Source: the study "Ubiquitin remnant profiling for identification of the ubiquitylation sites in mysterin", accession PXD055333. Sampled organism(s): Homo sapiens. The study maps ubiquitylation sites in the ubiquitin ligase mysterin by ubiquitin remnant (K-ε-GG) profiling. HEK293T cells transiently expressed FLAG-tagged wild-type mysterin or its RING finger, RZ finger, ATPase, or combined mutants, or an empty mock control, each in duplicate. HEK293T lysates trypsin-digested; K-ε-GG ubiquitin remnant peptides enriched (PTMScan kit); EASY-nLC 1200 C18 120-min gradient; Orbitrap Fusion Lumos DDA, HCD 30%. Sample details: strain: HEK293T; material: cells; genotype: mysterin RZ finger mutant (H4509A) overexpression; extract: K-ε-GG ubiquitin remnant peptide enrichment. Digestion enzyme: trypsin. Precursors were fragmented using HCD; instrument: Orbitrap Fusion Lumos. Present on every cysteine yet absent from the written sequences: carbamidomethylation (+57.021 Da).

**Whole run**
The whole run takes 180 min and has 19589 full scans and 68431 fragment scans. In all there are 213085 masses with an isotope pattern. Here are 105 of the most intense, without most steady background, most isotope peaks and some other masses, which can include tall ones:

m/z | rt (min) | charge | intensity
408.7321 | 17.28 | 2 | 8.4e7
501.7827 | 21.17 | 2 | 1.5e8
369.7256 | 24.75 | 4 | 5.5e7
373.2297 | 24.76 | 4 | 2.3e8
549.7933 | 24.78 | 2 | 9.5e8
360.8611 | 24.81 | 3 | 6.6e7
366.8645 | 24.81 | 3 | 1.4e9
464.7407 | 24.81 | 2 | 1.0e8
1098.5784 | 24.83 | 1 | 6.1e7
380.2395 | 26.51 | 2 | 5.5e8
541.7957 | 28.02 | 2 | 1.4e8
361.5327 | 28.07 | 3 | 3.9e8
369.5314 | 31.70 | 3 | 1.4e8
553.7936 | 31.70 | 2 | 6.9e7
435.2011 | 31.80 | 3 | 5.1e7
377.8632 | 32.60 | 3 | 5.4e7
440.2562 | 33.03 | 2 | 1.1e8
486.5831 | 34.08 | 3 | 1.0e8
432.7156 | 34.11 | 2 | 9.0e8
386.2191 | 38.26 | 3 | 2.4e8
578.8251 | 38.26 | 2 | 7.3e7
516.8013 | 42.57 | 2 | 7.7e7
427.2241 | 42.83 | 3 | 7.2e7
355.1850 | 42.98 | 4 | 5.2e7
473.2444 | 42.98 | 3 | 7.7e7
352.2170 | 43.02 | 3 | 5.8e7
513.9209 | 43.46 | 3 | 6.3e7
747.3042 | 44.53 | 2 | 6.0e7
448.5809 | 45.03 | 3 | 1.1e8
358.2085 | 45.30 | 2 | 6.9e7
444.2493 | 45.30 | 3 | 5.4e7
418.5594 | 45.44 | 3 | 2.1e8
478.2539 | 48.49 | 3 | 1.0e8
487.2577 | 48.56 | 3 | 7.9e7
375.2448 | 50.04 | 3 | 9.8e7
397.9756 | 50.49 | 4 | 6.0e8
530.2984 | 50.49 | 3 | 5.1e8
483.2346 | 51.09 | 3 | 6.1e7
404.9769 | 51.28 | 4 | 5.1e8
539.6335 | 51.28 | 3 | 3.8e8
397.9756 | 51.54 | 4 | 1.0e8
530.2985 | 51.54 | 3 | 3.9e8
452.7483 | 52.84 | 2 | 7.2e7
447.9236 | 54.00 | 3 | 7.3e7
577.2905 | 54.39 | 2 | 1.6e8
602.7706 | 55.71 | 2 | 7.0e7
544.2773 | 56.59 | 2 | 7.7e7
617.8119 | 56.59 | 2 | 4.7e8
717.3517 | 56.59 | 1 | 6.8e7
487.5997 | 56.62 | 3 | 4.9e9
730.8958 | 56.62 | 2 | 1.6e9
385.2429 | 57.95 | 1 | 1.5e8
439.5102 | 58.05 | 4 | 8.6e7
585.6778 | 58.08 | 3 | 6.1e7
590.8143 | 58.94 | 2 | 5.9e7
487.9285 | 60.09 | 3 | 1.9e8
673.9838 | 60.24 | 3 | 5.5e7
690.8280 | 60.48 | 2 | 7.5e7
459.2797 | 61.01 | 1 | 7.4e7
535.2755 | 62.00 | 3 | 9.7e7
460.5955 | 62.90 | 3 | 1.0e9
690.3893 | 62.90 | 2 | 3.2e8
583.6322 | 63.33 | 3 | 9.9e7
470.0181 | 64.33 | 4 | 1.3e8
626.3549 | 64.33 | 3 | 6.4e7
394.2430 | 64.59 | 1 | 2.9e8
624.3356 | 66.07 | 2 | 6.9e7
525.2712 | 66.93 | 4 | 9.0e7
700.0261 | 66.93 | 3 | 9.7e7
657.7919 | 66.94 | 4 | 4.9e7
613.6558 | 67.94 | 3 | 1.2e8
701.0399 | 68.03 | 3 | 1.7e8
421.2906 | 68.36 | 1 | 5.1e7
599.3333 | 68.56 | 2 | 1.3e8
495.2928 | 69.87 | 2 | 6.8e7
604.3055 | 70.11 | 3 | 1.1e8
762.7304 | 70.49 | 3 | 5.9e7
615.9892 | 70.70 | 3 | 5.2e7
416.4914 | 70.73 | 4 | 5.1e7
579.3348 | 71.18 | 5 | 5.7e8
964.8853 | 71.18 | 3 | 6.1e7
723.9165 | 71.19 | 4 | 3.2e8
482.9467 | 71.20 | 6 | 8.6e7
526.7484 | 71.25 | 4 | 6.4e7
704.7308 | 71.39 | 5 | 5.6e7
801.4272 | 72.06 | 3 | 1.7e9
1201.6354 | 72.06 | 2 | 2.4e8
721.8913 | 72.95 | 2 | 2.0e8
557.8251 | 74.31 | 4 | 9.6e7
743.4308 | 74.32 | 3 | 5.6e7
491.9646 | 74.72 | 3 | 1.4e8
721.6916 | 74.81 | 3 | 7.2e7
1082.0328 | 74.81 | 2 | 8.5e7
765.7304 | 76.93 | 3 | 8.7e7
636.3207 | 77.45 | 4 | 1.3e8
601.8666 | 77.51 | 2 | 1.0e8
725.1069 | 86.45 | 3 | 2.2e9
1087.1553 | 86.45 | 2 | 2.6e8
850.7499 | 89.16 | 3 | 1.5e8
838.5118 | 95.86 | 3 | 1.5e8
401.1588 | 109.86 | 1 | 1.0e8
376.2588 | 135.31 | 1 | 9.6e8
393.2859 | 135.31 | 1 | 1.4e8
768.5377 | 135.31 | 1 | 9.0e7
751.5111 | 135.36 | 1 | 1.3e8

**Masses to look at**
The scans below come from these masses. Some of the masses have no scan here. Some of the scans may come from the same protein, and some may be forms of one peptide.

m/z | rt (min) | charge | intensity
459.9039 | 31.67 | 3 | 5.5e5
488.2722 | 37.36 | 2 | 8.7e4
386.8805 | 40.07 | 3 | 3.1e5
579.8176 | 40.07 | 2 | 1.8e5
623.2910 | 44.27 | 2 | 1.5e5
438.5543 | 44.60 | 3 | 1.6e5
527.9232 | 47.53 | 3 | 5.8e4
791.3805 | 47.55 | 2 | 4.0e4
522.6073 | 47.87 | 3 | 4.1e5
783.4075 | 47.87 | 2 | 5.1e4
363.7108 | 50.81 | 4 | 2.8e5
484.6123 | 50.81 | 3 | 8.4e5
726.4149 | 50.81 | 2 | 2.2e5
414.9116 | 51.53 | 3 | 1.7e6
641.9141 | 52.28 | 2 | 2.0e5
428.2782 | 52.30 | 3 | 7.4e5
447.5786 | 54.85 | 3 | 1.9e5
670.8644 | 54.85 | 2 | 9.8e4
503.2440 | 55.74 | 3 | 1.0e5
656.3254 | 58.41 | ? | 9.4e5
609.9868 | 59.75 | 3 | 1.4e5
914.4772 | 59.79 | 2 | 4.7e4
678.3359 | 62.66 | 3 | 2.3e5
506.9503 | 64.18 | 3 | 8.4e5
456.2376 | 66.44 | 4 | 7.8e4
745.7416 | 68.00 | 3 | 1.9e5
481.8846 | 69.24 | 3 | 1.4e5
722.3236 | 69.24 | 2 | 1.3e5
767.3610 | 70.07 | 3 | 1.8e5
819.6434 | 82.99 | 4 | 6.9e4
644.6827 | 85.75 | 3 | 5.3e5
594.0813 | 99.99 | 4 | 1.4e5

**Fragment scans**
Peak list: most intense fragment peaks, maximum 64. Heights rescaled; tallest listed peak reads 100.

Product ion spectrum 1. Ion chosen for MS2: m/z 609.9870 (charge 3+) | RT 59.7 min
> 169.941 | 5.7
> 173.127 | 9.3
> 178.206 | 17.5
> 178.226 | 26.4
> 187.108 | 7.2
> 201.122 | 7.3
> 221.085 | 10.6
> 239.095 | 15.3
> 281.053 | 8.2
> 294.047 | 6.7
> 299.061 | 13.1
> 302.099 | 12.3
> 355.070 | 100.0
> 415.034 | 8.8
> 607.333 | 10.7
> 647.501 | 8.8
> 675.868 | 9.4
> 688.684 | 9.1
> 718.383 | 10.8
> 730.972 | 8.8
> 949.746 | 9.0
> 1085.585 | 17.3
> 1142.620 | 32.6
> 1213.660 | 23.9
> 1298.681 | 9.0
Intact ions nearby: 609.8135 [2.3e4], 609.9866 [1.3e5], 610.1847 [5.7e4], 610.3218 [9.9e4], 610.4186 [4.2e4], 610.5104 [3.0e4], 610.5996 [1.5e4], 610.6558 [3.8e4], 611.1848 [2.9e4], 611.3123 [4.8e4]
Peptide call: LSDADLAGPLQK[+114.0429]ETQK, probability 0.85 or LSDADLAGPLQKETQK[+114.0429], probability 0.05
Ions assigned under the best match: [(173.127, "a2"), (201.122, "b2"), (302.099, "int(DAD)"), (607.333, "y10²⁺"), (1142.620, "y9"), (1213.660, "y10")]

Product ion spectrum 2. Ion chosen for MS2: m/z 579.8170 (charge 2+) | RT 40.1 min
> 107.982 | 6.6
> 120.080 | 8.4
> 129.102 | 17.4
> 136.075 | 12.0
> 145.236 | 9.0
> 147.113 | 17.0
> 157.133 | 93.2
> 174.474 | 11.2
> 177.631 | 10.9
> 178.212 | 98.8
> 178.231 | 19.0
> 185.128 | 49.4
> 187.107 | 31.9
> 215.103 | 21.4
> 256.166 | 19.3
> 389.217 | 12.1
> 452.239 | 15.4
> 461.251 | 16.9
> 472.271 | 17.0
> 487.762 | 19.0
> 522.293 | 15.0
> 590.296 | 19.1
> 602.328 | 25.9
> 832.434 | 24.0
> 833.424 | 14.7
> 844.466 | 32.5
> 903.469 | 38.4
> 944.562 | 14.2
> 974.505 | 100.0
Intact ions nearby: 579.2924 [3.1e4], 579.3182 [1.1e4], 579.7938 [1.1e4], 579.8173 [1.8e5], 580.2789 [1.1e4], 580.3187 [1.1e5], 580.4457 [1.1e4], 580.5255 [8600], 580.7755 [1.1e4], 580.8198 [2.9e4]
Peptide call: AIAAK[+114.0429]EQWK, probability 0.99
Ions assigned: [(129.102, "y1-H2O"), (147.113, "y1"), (157.133, "a2"), (185.128, "b2"), (256.166, "b3"), (452.239, "y6²⁺"), (461.251, "y3"), (487.762, "y7²⁺"), (590.296, "y4"), (832.434, "y5"), (903.469, "y6"), (974.505, "y7")]

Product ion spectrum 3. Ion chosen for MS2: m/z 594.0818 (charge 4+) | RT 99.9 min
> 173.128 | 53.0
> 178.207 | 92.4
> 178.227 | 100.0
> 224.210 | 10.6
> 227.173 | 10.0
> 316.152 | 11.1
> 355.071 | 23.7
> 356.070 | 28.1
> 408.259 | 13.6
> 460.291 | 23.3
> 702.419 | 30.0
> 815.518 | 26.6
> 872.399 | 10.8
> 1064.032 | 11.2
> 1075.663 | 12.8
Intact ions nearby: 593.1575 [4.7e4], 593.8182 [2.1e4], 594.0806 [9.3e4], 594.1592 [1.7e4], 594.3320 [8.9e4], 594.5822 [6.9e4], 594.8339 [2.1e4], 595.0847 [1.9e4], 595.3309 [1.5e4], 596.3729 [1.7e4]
Peptide call: SIDPGLKEDTLQ[+0.9840]FLIK[+114.0429]VVSR, probability 0.75 or SIDPGLKEDTLQFLIK[+114.0429]VVSR as its M+1 isotope, probability 0.10
Ions assigned under the best match: [(173.128, "a2"), (316.152, "b3"), (408.259, "y6²⁺"), (460.291, "y4"), (702.419, "y5"), (815.518, "y6"), (1075.663, "y8")]

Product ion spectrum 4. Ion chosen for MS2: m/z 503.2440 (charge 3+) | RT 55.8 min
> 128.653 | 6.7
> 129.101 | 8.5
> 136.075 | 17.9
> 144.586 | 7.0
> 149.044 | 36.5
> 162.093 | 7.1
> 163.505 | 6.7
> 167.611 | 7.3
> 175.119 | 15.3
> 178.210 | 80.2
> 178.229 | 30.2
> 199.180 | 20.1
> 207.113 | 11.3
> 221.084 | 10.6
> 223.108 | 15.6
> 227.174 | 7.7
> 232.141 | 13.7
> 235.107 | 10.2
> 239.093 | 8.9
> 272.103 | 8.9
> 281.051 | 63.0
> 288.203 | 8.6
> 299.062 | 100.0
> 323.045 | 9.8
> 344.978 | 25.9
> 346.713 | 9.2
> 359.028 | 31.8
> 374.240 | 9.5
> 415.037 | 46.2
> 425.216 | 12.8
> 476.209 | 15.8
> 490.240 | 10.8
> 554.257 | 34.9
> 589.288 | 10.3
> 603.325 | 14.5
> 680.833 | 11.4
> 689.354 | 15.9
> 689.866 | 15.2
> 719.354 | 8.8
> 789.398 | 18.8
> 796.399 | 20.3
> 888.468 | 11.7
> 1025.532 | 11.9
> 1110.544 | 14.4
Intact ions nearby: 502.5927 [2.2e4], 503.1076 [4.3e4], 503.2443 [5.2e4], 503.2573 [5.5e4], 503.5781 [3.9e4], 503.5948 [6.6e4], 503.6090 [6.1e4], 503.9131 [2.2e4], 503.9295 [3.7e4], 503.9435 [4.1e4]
Peptide call: FSYSNLK[+114.0429]EYSR, probability 0.99
Ions assigned: [(136.075, "Imm-Y"), (175.119, "y1"), (207.113, "a2"), (235.107, "b2"), (425.216, "y3"), (554.257, "y4"), (680.833, "y10²⁺"), (796.399, "y5"), (1110.544, "y8")]

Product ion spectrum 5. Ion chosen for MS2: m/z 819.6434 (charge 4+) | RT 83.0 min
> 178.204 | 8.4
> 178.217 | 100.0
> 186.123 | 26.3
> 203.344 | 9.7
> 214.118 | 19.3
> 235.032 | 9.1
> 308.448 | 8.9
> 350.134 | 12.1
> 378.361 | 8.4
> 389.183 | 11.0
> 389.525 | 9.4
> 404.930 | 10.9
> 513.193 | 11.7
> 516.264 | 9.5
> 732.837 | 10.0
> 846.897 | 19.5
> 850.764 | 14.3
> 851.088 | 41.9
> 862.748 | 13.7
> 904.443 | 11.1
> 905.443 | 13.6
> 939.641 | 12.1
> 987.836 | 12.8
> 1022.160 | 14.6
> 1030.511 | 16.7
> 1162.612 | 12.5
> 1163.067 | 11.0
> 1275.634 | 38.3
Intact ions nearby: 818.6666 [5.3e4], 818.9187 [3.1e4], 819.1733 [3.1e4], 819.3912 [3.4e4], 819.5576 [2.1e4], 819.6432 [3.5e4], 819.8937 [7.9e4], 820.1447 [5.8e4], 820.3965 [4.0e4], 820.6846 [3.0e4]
Peptide call: NVADYYPEYK[+114.0429]LLFEGAGSNPGDKTLEDR, probability 0.60
Ions assigned: [(186.123, "a2"), (214.118, "b2"), (350.134, "int(ADY)"), (846.897, "y16²⁺"), (850.764, "y22³⁺"), (1030.511, "y9"), (1163.067, "b20-H2O²⁺"), (1275.634, "y22²⁺")]

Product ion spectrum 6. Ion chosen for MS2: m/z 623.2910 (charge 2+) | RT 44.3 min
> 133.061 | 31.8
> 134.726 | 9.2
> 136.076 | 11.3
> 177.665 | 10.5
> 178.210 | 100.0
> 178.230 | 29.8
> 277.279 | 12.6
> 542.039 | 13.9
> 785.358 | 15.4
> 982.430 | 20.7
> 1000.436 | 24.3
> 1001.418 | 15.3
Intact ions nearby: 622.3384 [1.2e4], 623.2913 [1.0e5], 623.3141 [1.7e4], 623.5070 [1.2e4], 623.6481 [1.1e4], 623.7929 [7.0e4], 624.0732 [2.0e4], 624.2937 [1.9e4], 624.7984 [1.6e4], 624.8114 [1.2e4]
Peptide call: K[+114.0429]YSEYQSIN, probability 0.90
Ions assigned: [(133.061, "y1"), (136.076, "Imm-Y"), (785.358, "b5"), (982.430, "b7-H2O"), (1000.436, "b7")]

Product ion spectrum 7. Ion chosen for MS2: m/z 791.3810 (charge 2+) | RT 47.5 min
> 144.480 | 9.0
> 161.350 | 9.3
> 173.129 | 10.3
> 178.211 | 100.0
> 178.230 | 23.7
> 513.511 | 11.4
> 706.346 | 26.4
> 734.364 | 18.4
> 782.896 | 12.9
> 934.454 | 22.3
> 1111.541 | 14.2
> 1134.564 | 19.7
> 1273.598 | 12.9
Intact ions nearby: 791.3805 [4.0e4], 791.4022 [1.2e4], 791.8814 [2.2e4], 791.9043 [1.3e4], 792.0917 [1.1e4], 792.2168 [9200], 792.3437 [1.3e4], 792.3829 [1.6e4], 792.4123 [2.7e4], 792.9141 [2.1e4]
Peptide call: SLSCSLEVSK[+114.0429]DSR, probability 0.90
Ions assigned: [(173.129, "a2"), (706.346, "y5"), (934.454, "y7"), (1134.564, "y9")]

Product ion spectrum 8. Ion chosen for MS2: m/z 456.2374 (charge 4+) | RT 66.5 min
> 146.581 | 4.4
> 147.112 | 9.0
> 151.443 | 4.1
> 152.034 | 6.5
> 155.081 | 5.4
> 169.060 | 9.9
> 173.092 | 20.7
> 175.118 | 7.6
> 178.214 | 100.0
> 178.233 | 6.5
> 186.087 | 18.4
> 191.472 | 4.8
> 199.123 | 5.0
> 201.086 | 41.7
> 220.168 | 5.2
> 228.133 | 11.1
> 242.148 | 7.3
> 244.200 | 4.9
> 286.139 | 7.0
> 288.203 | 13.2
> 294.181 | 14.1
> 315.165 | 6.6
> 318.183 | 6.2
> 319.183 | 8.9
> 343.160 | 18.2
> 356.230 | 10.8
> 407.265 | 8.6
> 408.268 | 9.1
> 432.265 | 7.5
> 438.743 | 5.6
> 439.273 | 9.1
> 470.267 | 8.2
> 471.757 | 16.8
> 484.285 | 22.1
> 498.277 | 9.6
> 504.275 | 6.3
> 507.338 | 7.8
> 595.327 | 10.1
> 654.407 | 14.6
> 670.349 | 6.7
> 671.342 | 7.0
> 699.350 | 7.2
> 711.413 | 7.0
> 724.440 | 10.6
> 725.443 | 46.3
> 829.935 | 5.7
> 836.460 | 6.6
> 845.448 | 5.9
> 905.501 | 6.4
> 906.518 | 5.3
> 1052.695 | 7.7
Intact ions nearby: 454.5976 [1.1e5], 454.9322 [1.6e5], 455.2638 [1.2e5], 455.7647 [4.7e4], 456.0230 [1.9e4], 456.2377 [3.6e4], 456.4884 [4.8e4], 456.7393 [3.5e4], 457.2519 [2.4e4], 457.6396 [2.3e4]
Peptide call: unassigned

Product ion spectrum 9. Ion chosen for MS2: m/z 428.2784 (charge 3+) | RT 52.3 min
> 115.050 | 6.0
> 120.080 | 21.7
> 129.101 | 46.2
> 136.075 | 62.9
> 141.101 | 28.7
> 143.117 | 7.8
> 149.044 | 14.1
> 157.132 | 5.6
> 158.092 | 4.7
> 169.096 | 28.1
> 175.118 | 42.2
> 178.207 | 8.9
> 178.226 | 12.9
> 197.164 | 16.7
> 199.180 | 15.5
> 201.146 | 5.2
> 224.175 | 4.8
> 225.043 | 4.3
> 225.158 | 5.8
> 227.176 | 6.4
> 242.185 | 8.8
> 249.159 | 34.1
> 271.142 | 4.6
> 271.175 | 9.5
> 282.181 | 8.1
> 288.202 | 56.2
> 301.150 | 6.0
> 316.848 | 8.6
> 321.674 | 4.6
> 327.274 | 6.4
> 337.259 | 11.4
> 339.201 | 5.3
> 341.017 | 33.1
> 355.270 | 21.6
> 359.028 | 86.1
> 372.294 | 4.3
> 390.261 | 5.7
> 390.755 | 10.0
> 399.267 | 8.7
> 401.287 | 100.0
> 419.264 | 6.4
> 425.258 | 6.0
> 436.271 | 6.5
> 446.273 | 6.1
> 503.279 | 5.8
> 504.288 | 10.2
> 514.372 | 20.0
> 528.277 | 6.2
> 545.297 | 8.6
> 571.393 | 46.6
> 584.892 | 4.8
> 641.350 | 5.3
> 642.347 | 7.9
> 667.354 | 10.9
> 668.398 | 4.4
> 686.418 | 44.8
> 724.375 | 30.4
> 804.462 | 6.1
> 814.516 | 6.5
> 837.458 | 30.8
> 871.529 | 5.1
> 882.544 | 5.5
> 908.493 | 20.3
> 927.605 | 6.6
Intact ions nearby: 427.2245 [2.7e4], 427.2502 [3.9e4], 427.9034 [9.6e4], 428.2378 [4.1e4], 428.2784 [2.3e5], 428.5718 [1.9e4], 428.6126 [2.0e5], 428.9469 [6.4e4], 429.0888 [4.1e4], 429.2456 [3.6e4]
Peptide call: KLIK[+114.0429]DGLIIR, probability 0.99
Ions assigned: [(158.092, "y1-NH3"), (175.118, "y1"), (201.146, "y3²⁺"), (224.175, "b2-H2O"), (225.158, "b2-NH3"), (242.185, "b2"), (271.175, "y2-NH3"), (288.202, "y2"), (327.274, "a3"), (337.259, "b3-H2O"), (355.270, "b3"), (401.287, "y3"), (514.372, "y4"), (528.277, "int(IK[+114.0429]DG)"), (571.393, "y5"), (686.418, "y6"), (882.544, "b7")]

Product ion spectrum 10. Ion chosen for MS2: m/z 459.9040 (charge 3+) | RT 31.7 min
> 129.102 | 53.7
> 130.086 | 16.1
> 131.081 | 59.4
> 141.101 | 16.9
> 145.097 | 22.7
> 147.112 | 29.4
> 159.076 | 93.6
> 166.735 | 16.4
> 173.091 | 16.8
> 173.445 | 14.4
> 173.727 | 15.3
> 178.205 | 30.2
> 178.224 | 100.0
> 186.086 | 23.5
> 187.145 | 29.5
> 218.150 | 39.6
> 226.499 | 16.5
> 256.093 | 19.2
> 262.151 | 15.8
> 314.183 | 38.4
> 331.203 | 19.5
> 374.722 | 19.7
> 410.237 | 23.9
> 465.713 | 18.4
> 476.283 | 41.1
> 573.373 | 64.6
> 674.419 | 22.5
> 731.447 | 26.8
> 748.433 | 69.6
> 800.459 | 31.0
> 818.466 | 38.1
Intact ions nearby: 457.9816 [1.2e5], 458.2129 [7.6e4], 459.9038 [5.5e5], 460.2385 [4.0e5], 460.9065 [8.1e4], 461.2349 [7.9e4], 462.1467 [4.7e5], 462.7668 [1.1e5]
Peptide call: TGQSADSGTIK[+114.0429]AK, probability 0.99
Ions assigned: [(129.102, "y1-H2O"), (130.086, "y1-NH3"), (131.081, "a2"), (147.112, "y1"), (159.076, "b2"), (186.086, "int(GQ)"), (218.150, "y2"), (314.183, "int(K[+114.0429]A)"), (573.373, "y4"), (674.419, "y5"), (731.447, "y6"), (800.459, "y7-H2O"), (818.466, "y7")]

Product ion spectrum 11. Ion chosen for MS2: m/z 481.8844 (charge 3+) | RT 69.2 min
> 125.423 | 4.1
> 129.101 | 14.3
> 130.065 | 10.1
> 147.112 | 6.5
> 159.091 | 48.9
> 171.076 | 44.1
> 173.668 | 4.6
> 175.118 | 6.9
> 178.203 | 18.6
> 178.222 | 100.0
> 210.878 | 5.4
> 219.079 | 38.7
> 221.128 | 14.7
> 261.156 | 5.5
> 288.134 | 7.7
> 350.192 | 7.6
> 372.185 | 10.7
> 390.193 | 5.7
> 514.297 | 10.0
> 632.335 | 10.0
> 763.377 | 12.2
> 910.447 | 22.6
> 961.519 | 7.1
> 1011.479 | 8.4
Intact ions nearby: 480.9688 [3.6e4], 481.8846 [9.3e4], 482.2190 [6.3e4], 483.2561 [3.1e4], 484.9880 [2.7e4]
Peptide call: DMWTFMK[+114.0429]ENK, probability 0.99
Ions assigned: [(129.101, "y1-H2O"), (147.112, "y1"), (159.091, "Imm-W"), (219.079, "a2"), (261.156, "y2"), (372.185, "y3-H2O"), (390.193, "y3"), (632.335, "y4"), (763.377, "y5"), (910.447, "y6"), (1011.479, "y7")]

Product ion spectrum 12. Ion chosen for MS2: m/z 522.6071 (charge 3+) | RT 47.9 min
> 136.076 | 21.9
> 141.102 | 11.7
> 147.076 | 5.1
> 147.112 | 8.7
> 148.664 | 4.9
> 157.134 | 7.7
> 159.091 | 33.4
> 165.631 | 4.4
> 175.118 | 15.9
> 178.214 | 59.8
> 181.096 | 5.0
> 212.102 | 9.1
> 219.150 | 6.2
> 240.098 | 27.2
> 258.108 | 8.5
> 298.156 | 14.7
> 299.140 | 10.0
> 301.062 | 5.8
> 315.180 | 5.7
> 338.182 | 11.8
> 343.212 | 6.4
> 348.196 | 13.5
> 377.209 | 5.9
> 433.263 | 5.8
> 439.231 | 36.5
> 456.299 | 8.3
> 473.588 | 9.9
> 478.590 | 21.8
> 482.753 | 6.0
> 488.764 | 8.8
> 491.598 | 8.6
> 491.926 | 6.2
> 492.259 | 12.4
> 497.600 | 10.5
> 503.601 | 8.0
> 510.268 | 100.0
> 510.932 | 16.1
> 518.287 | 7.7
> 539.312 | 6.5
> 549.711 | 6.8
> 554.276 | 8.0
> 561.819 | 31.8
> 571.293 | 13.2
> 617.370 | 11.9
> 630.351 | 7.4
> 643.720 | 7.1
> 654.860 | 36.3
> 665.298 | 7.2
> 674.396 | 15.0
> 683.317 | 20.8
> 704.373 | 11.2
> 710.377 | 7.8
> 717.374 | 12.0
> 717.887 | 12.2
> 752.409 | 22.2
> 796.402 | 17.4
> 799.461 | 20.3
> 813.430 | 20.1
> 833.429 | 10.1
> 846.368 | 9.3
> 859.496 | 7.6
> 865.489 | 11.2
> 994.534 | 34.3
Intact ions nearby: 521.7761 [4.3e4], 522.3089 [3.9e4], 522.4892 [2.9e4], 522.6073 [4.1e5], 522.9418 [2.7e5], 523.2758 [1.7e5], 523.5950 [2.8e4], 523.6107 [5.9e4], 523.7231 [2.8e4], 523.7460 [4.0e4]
Peptide call: EQWKELK[+114.0429]ATYR, probability 0.99
Ions assigned: [(136.076, "Imm-Y"), (159.091, "Imm-W"), (175.118, "y1"), (240.098, "b2-H2O"), (258.108, "b2"), (315.180, "int(WK)"), (338.182, "y2"), (439.231, "y3"), (488.764, "y7-H2O²⁺"), (492.259, "y4-H2O"), (510.268, "y4"), (554.276, "b4-H2O"), (561.819, "y8²⁺"), (654.860, "y9²⁺"), (683.317, "b5-H2O"), (710.377, "y10-NH3²⁺"), (752.409, "y5"), (796.402, "b6-H2O"), (865.489, "y6"), (994.534, "y7")]

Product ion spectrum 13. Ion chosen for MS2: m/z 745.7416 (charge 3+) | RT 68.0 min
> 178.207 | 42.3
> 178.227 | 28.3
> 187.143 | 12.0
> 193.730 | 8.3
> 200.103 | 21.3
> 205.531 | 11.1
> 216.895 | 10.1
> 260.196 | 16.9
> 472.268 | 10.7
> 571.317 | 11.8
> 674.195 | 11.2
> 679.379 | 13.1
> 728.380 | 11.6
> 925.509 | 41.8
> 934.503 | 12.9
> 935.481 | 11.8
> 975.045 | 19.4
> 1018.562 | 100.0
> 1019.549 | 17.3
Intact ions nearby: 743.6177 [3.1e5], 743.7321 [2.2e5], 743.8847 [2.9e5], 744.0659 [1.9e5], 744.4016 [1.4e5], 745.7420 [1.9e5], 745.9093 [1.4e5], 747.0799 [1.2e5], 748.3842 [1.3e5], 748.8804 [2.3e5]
Peptide call: AQSVSQINHK[+114.0429]LEAQLVDLK, probability 0.55
Ions assigned: [(200.103, "b2"), (260.196, "y2"), (679.379, "y17³⁺"), (925.509, "y15²⁺"), (975.045, "y16²⁺"), (1018.562, "y17²⁺")]

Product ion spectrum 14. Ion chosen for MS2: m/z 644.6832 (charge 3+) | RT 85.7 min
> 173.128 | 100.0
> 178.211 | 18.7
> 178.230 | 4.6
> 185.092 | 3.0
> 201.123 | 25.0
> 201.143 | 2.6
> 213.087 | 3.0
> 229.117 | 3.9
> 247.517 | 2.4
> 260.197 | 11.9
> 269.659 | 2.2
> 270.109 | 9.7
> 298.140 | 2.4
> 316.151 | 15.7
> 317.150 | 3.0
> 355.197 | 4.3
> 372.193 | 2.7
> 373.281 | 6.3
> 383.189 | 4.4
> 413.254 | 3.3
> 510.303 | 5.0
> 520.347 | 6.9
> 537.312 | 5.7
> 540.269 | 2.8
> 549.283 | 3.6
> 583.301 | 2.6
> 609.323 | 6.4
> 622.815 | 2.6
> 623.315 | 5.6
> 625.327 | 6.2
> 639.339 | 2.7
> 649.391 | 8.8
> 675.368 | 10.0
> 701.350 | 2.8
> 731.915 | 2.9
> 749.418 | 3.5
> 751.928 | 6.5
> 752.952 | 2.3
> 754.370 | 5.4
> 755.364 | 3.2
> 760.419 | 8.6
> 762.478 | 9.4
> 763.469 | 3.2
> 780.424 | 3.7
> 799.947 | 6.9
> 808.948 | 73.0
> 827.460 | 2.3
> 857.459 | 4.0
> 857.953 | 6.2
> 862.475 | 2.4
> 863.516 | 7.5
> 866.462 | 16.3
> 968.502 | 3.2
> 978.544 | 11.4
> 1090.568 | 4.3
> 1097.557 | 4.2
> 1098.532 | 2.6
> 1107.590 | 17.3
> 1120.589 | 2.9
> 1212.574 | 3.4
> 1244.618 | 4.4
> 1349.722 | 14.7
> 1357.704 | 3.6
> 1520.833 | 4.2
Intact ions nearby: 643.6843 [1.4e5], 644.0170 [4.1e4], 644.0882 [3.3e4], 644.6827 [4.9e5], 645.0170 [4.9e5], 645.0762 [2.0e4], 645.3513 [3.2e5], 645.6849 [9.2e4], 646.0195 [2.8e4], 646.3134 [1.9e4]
Peptide call: SIDPGLK[+114.0429]EDTLQ[+0.9840]FLIK, probability 0.55
Ions assigned: [(173.128, "a2"), (185.092, "int(DP-CO)"), (201.123, "b2"), (213.087, "int(DP)"), (229.117, "int(ID)"), (260.197, "y2"), (270.109, "int(DPG)"), (298.140, "b3-H2O"), (316.151, "b3"), (373.281, "y3"), (383.189, "int(IDPG)"), (510.303, "int(PGLK[+114.0429])"), (520.347, "y4"), (583.301, "b6"), (649.391, "y5"), (675.368, "y10²⁺"), (731.915, "y11²⁺"), (754.370, "int(PGLK[+114.0429]ED)"), (760.419, "y12²⁺"), (762.478, "y6"), (799.947, "y13-H2O²⁺"), (808.948, "y13²⁺"), (857.459, "y14-H2O²⁺"), (857.953, "y14-NH3²⁺"), (863.516, "y7"), (866.462, "y14²⁺"), (978.544, "y8"), (1090.568, "y9-NH3"), (1107.590, "y9"), (1349.722, "y10")]

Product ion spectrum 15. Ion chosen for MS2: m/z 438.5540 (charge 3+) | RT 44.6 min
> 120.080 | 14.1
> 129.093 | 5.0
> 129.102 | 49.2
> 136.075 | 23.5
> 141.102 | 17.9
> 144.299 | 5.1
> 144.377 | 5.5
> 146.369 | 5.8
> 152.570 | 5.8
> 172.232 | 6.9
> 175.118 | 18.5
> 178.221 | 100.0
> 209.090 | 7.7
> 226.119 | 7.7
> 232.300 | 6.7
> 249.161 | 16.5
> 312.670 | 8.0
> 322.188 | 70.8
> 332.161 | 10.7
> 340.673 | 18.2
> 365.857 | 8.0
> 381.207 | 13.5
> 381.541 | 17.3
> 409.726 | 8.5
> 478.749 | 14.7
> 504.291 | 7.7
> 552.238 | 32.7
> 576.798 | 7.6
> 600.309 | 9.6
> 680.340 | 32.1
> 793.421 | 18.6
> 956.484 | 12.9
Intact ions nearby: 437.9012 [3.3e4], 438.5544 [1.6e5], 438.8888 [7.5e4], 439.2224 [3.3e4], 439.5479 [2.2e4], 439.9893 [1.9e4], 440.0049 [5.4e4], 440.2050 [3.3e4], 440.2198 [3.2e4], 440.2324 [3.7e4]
Peptide call: DK[+114.0429]YIKDDFR, probability 0.99
Ions assigned: [(120.080, "Imm-F"), (136.075, "Imm-Y"), (175.118, "y1"), (322.188, "y2"), (332.161, "y5-NH3²⁺"), (340.673, "y5²⁺"), (478.749, "y7²⁺"), (552.238, "y4"), (680.340, "y5"), (793.421, "y6"), (956.484, "y7")]

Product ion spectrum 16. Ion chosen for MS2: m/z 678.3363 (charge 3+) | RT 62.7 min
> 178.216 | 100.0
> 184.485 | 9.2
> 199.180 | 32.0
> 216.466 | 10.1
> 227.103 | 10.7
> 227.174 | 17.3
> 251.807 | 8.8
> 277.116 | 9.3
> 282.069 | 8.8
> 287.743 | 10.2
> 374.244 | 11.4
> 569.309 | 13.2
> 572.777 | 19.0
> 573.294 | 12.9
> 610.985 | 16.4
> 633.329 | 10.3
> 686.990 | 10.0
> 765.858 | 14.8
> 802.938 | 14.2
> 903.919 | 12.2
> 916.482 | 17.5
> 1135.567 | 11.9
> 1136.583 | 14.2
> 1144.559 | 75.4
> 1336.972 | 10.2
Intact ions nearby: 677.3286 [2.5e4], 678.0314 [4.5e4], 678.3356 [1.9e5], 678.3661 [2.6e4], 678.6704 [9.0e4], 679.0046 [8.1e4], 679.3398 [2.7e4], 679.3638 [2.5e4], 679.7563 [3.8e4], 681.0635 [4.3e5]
Peptide call: LLFEGAGSNPGDK[+114.0429]TLEDR, probability 0.90
Ions assigned: [(199.180, "a2"), (227.174, "b2"), (277.116, "int(FE)"), (374.244, "b3"), (572.777, "y9²⁺"), (633.329, "y5"), (765.858, "y14²⁺"), (903.919, "y16²⁺"), (1144.559, "y9")]

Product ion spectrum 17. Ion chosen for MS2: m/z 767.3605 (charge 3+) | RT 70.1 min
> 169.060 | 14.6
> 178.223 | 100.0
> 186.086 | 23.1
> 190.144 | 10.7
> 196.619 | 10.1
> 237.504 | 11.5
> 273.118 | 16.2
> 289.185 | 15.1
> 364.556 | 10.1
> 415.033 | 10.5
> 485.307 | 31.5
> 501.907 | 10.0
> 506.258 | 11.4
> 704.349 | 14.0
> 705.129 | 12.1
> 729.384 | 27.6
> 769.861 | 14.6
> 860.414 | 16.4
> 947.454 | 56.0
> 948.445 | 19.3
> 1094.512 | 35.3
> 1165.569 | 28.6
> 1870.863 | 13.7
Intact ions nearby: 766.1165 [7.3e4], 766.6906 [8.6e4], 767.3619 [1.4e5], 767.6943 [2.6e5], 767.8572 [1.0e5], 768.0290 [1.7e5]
Peptide call: GQSMFVENK[+114.0429]AFSMDEPVAAK, probability 0.99
Ions assigned: [(169.060, "b2-NH3"), (186.086, "b2"), (273.118, "b3"), (289.185, "y3"), (485.307, "y5"), (704.349, "y12²⁺"), (729.384, "y7"), (860.414, "y8"), (947.454, "y9"), (1094.512, "y10")]

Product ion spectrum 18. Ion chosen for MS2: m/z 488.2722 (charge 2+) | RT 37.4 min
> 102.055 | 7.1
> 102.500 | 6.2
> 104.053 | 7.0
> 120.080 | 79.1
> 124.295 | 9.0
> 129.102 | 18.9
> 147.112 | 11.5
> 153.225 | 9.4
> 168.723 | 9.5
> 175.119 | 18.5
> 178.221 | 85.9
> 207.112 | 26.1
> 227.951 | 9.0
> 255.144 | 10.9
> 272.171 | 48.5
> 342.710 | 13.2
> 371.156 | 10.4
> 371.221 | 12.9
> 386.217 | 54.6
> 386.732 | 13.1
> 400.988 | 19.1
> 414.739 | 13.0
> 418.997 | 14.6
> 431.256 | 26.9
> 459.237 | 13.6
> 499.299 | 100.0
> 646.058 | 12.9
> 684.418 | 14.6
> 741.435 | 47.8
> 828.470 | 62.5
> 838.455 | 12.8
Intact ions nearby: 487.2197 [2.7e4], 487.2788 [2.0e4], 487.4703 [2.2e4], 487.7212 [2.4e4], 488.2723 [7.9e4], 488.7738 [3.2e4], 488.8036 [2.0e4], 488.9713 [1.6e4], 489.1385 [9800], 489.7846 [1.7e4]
Peptide call: FSK[+114.0429]LNPR, probability 0.99
Ions assigned: [(120.080, "Imm-F"), (175.119, "y1"), (207.112, "a2"), (255.144, "y2-NH3"), (272.171, "y2"), (371.221, "y5²⁺"), (386.217, "y3"), (414.739, "y6²⁺"), (459.237, "b3-H2O"), (499.299, "y4"), (741.435, "y5"), (828.470, "y6")]

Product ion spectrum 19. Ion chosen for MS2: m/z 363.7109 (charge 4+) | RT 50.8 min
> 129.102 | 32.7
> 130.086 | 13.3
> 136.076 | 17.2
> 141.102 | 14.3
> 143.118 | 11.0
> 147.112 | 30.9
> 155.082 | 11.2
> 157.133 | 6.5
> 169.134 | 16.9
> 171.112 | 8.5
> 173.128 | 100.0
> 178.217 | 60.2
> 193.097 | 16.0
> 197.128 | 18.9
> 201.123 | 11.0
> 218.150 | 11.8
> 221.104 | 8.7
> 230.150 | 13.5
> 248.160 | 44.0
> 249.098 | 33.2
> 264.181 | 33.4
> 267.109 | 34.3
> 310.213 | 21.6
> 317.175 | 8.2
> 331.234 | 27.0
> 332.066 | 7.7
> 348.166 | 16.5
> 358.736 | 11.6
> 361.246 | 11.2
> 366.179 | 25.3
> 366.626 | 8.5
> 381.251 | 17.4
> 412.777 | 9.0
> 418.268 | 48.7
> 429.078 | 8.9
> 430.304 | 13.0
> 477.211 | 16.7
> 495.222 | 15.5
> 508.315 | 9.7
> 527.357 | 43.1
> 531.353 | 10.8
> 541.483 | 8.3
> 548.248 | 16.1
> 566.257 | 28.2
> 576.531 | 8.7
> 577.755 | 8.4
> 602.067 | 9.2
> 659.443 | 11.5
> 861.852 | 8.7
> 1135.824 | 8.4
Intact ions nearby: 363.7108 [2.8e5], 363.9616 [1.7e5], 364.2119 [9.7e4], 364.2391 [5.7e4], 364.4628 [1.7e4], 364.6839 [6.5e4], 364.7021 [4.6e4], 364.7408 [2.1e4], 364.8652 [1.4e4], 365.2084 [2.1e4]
Peptide call: EHVEAIK[+114.0429]IGLTK, probability 0.99
Ions assigned: [(129.102, "y1-H2O"), (130.086, "y1-NH3"), (147.112, "y1"), (201.123, "y4-NH3²⁺"), (230.150, "y2-H2O"), (248.160, "y2"), (249.098, "b2-H2O"), (267.109, "b2"), (348.166, "b3-H2O"), (361.246, "y3"), (366.179, "b3"), (418.268, "y4"), (477.211, "b4-H2O"), (495.222, "b4"), (531.353, "y5"), (548.248, "b5-H2O"), (566.257, "b5")]

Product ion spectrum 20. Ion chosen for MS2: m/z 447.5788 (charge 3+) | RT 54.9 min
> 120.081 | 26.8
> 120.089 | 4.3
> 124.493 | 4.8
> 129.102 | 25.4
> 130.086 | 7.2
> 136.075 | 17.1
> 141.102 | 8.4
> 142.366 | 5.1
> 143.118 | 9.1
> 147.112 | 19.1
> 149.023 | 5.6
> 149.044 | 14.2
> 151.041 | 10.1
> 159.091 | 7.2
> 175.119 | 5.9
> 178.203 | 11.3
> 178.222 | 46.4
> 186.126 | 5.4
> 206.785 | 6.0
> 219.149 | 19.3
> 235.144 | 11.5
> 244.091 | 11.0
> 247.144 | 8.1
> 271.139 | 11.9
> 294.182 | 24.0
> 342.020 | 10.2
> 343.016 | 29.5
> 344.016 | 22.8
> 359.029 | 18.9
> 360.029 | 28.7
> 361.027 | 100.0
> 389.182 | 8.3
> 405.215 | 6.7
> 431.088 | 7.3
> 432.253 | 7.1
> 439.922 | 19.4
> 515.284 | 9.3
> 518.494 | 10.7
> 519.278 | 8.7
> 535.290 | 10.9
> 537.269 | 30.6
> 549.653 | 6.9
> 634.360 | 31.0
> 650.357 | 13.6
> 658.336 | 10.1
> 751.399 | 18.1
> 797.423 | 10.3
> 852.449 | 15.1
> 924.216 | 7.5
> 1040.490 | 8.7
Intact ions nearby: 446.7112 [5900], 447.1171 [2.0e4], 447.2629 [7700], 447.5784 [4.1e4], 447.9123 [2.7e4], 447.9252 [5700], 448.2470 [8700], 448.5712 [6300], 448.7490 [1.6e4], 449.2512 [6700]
Peptide call: VFK[+114.0429]TTLNEFK, probability 0.99
Ions assigned: [(120.081, "Imm-F"), (129.102, "y1-H2O"), (130.086, "y1-NH3"), (147.112, "y1"), (219.149, "a2"), (247.144, "b2"), (294.182, "y2"), (405.215, "y3-H2O"), (537.269, "y4"), (650.357, "y5"), (751.399, "y6"), (852.449, "y7")]

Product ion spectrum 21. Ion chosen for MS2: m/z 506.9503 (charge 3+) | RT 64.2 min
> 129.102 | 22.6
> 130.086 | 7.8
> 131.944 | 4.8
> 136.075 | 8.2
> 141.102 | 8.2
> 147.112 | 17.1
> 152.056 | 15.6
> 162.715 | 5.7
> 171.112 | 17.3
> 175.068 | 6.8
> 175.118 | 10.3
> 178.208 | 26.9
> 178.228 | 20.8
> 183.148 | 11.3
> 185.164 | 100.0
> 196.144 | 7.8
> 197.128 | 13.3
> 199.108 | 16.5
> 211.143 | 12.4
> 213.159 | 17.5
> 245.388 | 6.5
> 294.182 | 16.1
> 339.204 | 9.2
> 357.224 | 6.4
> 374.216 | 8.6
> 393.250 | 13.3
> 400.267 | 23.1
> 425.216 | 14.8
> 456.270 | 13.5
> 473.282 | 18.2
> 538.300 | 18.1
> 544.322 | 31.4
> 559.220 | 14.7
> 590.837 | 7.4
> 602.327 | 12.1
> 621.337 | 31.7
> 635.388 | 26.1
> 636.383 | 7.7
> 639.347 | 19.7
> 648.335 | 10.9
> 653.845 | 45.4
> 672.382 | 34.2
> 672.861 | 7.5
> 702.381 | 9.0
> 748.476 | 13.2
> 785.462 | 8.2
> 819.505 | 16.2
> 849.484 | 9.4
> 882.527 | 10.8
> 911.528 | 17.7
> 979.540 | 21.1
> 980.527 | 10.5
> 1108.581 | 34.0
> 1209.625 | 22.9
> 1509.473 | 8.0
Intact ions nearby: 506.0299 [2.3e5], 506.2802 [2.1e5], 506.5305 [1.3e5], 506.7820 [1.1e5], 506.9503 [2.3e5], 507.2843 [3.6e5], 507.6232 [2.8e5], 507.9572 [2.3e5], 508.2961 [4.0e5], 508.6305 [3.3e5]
Peptide call: VIPTECAIK[+114.0429]VFK, probability 0.99
Ions assigned: [(129.102, "y1-H2O"), (130.086, "y1-NH3"), (147.112, "y1"), (185.164, "a2"), (197.128, "y3²⁺"), (213.159, "b2"), (294.182, "y2"), (393.250, "y3"), (559.220, "int(PTECA)"), (635.388, "y4"), (653.845, "y10²⁺"), (748.476, "y5"), (819.505, "y6"), (979.540, "y7"), (1108.581, "y8"), (1209.625, "y9")]

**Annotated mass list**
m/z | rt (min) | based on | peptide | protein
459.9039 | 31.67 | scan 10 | TGQSADSGTIK[+114.0429]AK | GOPC
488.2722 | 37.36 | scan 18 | FSK[+114.0429]LNPR | RIOK3
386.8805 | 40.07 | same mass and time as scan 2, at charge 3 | AIAAK[+114.0429]EQWK | ZWINT
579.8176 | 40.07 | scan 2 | AIAAK[+114.0429]EQWK | ZWINT
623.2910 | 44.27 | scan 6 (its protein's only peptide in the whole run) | K[+114.0429]YSEYQSIN | GLMP (rests on one peptide)
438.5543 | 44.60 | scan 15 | DK[+114.0429]YIKDDFR | RIOK3
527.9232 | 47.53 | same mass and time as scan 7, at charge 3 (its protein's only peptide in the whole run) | SLSCSLEVSK[+114.0429]DSR | RNF135 (rests on one peptide)
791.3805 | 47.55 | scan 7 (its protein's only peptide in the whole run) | SLSCSLEVSK[+114.0429]DSR | RNF135 (rests on one peptide)
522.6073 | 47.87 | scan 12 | EQWKELK[+114.0429]ATYR | ZWINT
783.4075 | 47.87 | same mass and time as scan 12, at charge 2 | EQWKELK[+114.0429]ATYR | ZWINT
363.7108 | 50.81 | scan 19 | EHVEAIK[+114.0429]IGLTK | ZWINT
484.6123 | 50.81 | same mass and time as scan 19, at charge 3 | EHVEAIK[+114.0429]IGLTK | ZWINT
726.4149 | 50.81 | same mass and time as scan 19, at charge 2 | EHVEAIK[+114.0429]IGLTK | ZWINT
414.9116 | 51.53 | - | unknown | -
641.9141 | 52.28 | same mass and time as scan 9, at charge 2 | KLIK[+114.0429]DGLIIR | RPL19
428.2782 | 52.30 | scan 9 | KLIK[+114.0429]DGLIIR | RPL19
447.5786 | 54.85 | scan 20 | VFK[+114.0429]TTLNEFK | RIOK3
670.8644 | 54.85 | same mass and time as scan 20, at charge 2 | VFK[+114.0429]TTLNEFK | RIOK3
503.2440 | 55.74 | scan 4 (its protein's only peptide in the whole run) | FSYSNLK[+114.0429]EYSR | CENPL (rests on one peptide)
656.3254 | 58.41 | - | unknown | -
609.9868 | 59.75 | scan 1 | LSDADLAGPLQK[+114.0429]ETQK (site uncertain) | NCAPD2
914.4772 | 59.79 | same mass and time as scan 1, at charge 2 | LSDADLAGPLQK[+114.0429]ETQK (site uncertain) | NCAPD2
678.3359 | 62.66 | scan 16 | LLFEGAGSNPGDK[+114.0429]TLEDR | ATP6V0D1
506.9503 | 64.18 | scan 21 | VIPTECAIK[+114.0429]VFK | RIOK3
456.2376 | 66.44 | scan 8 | unknown | -
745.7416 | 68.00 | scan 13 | AQSVSQINHK[+114.0429]LEAQLVDLK (uncertain) | GOPC, if the peptide is right
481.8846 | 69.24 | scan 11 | DMWTFMK[+114.0429]ENK | ZC3H7B
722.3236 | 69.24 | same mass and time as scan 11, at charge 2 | DMWTFMK[+114.0429]ENK | ZC3H7B
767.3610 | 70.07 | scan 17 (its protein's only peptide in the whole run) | GQSMFVENK[+114.0429]AFSMDEPVAAK | GPRC5C (rests on one peptide)
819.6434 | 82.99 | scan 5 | NVADYYPEYK[+114.0429]LLFEGAGSNPGDKTLEDR (uncertain) | ATP6V0D1, if the peptide is right
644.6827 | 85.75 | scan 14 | SIDPGLK[+114.0429]EDTLQ[+0.9840]FLIK (uncertain) | NCAPD2, if the peptide is right
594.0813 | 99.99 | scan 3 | SIDPGLKEDTLQ[+0.9840]FLIK[+114.0429]VVSR (uncertain) | NCAPD2

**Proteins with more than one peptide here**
- Scans 1 and 3: 2 peptides of Condensin complex subunit 1 (NCAPD2, Q15021). These scans cover residues 72-91 and 441-456 of its 1401 residues. Scan 14 may belong here too.
- Scans 2, 12 and 19: 3 peptides of Outer kinetochore KNL1 complex subunit ZWINT (ZWINT, O95229). These scans cover residues 89-116 of its 277 residues.
- Scans 15, 18, 20 and 21: 4 peptides of Serine/threonine-protein kinase RIO3 (RIOK3, O14730). These scans cover residues 282-300, 303-311 and 316-322 of its 519 residues.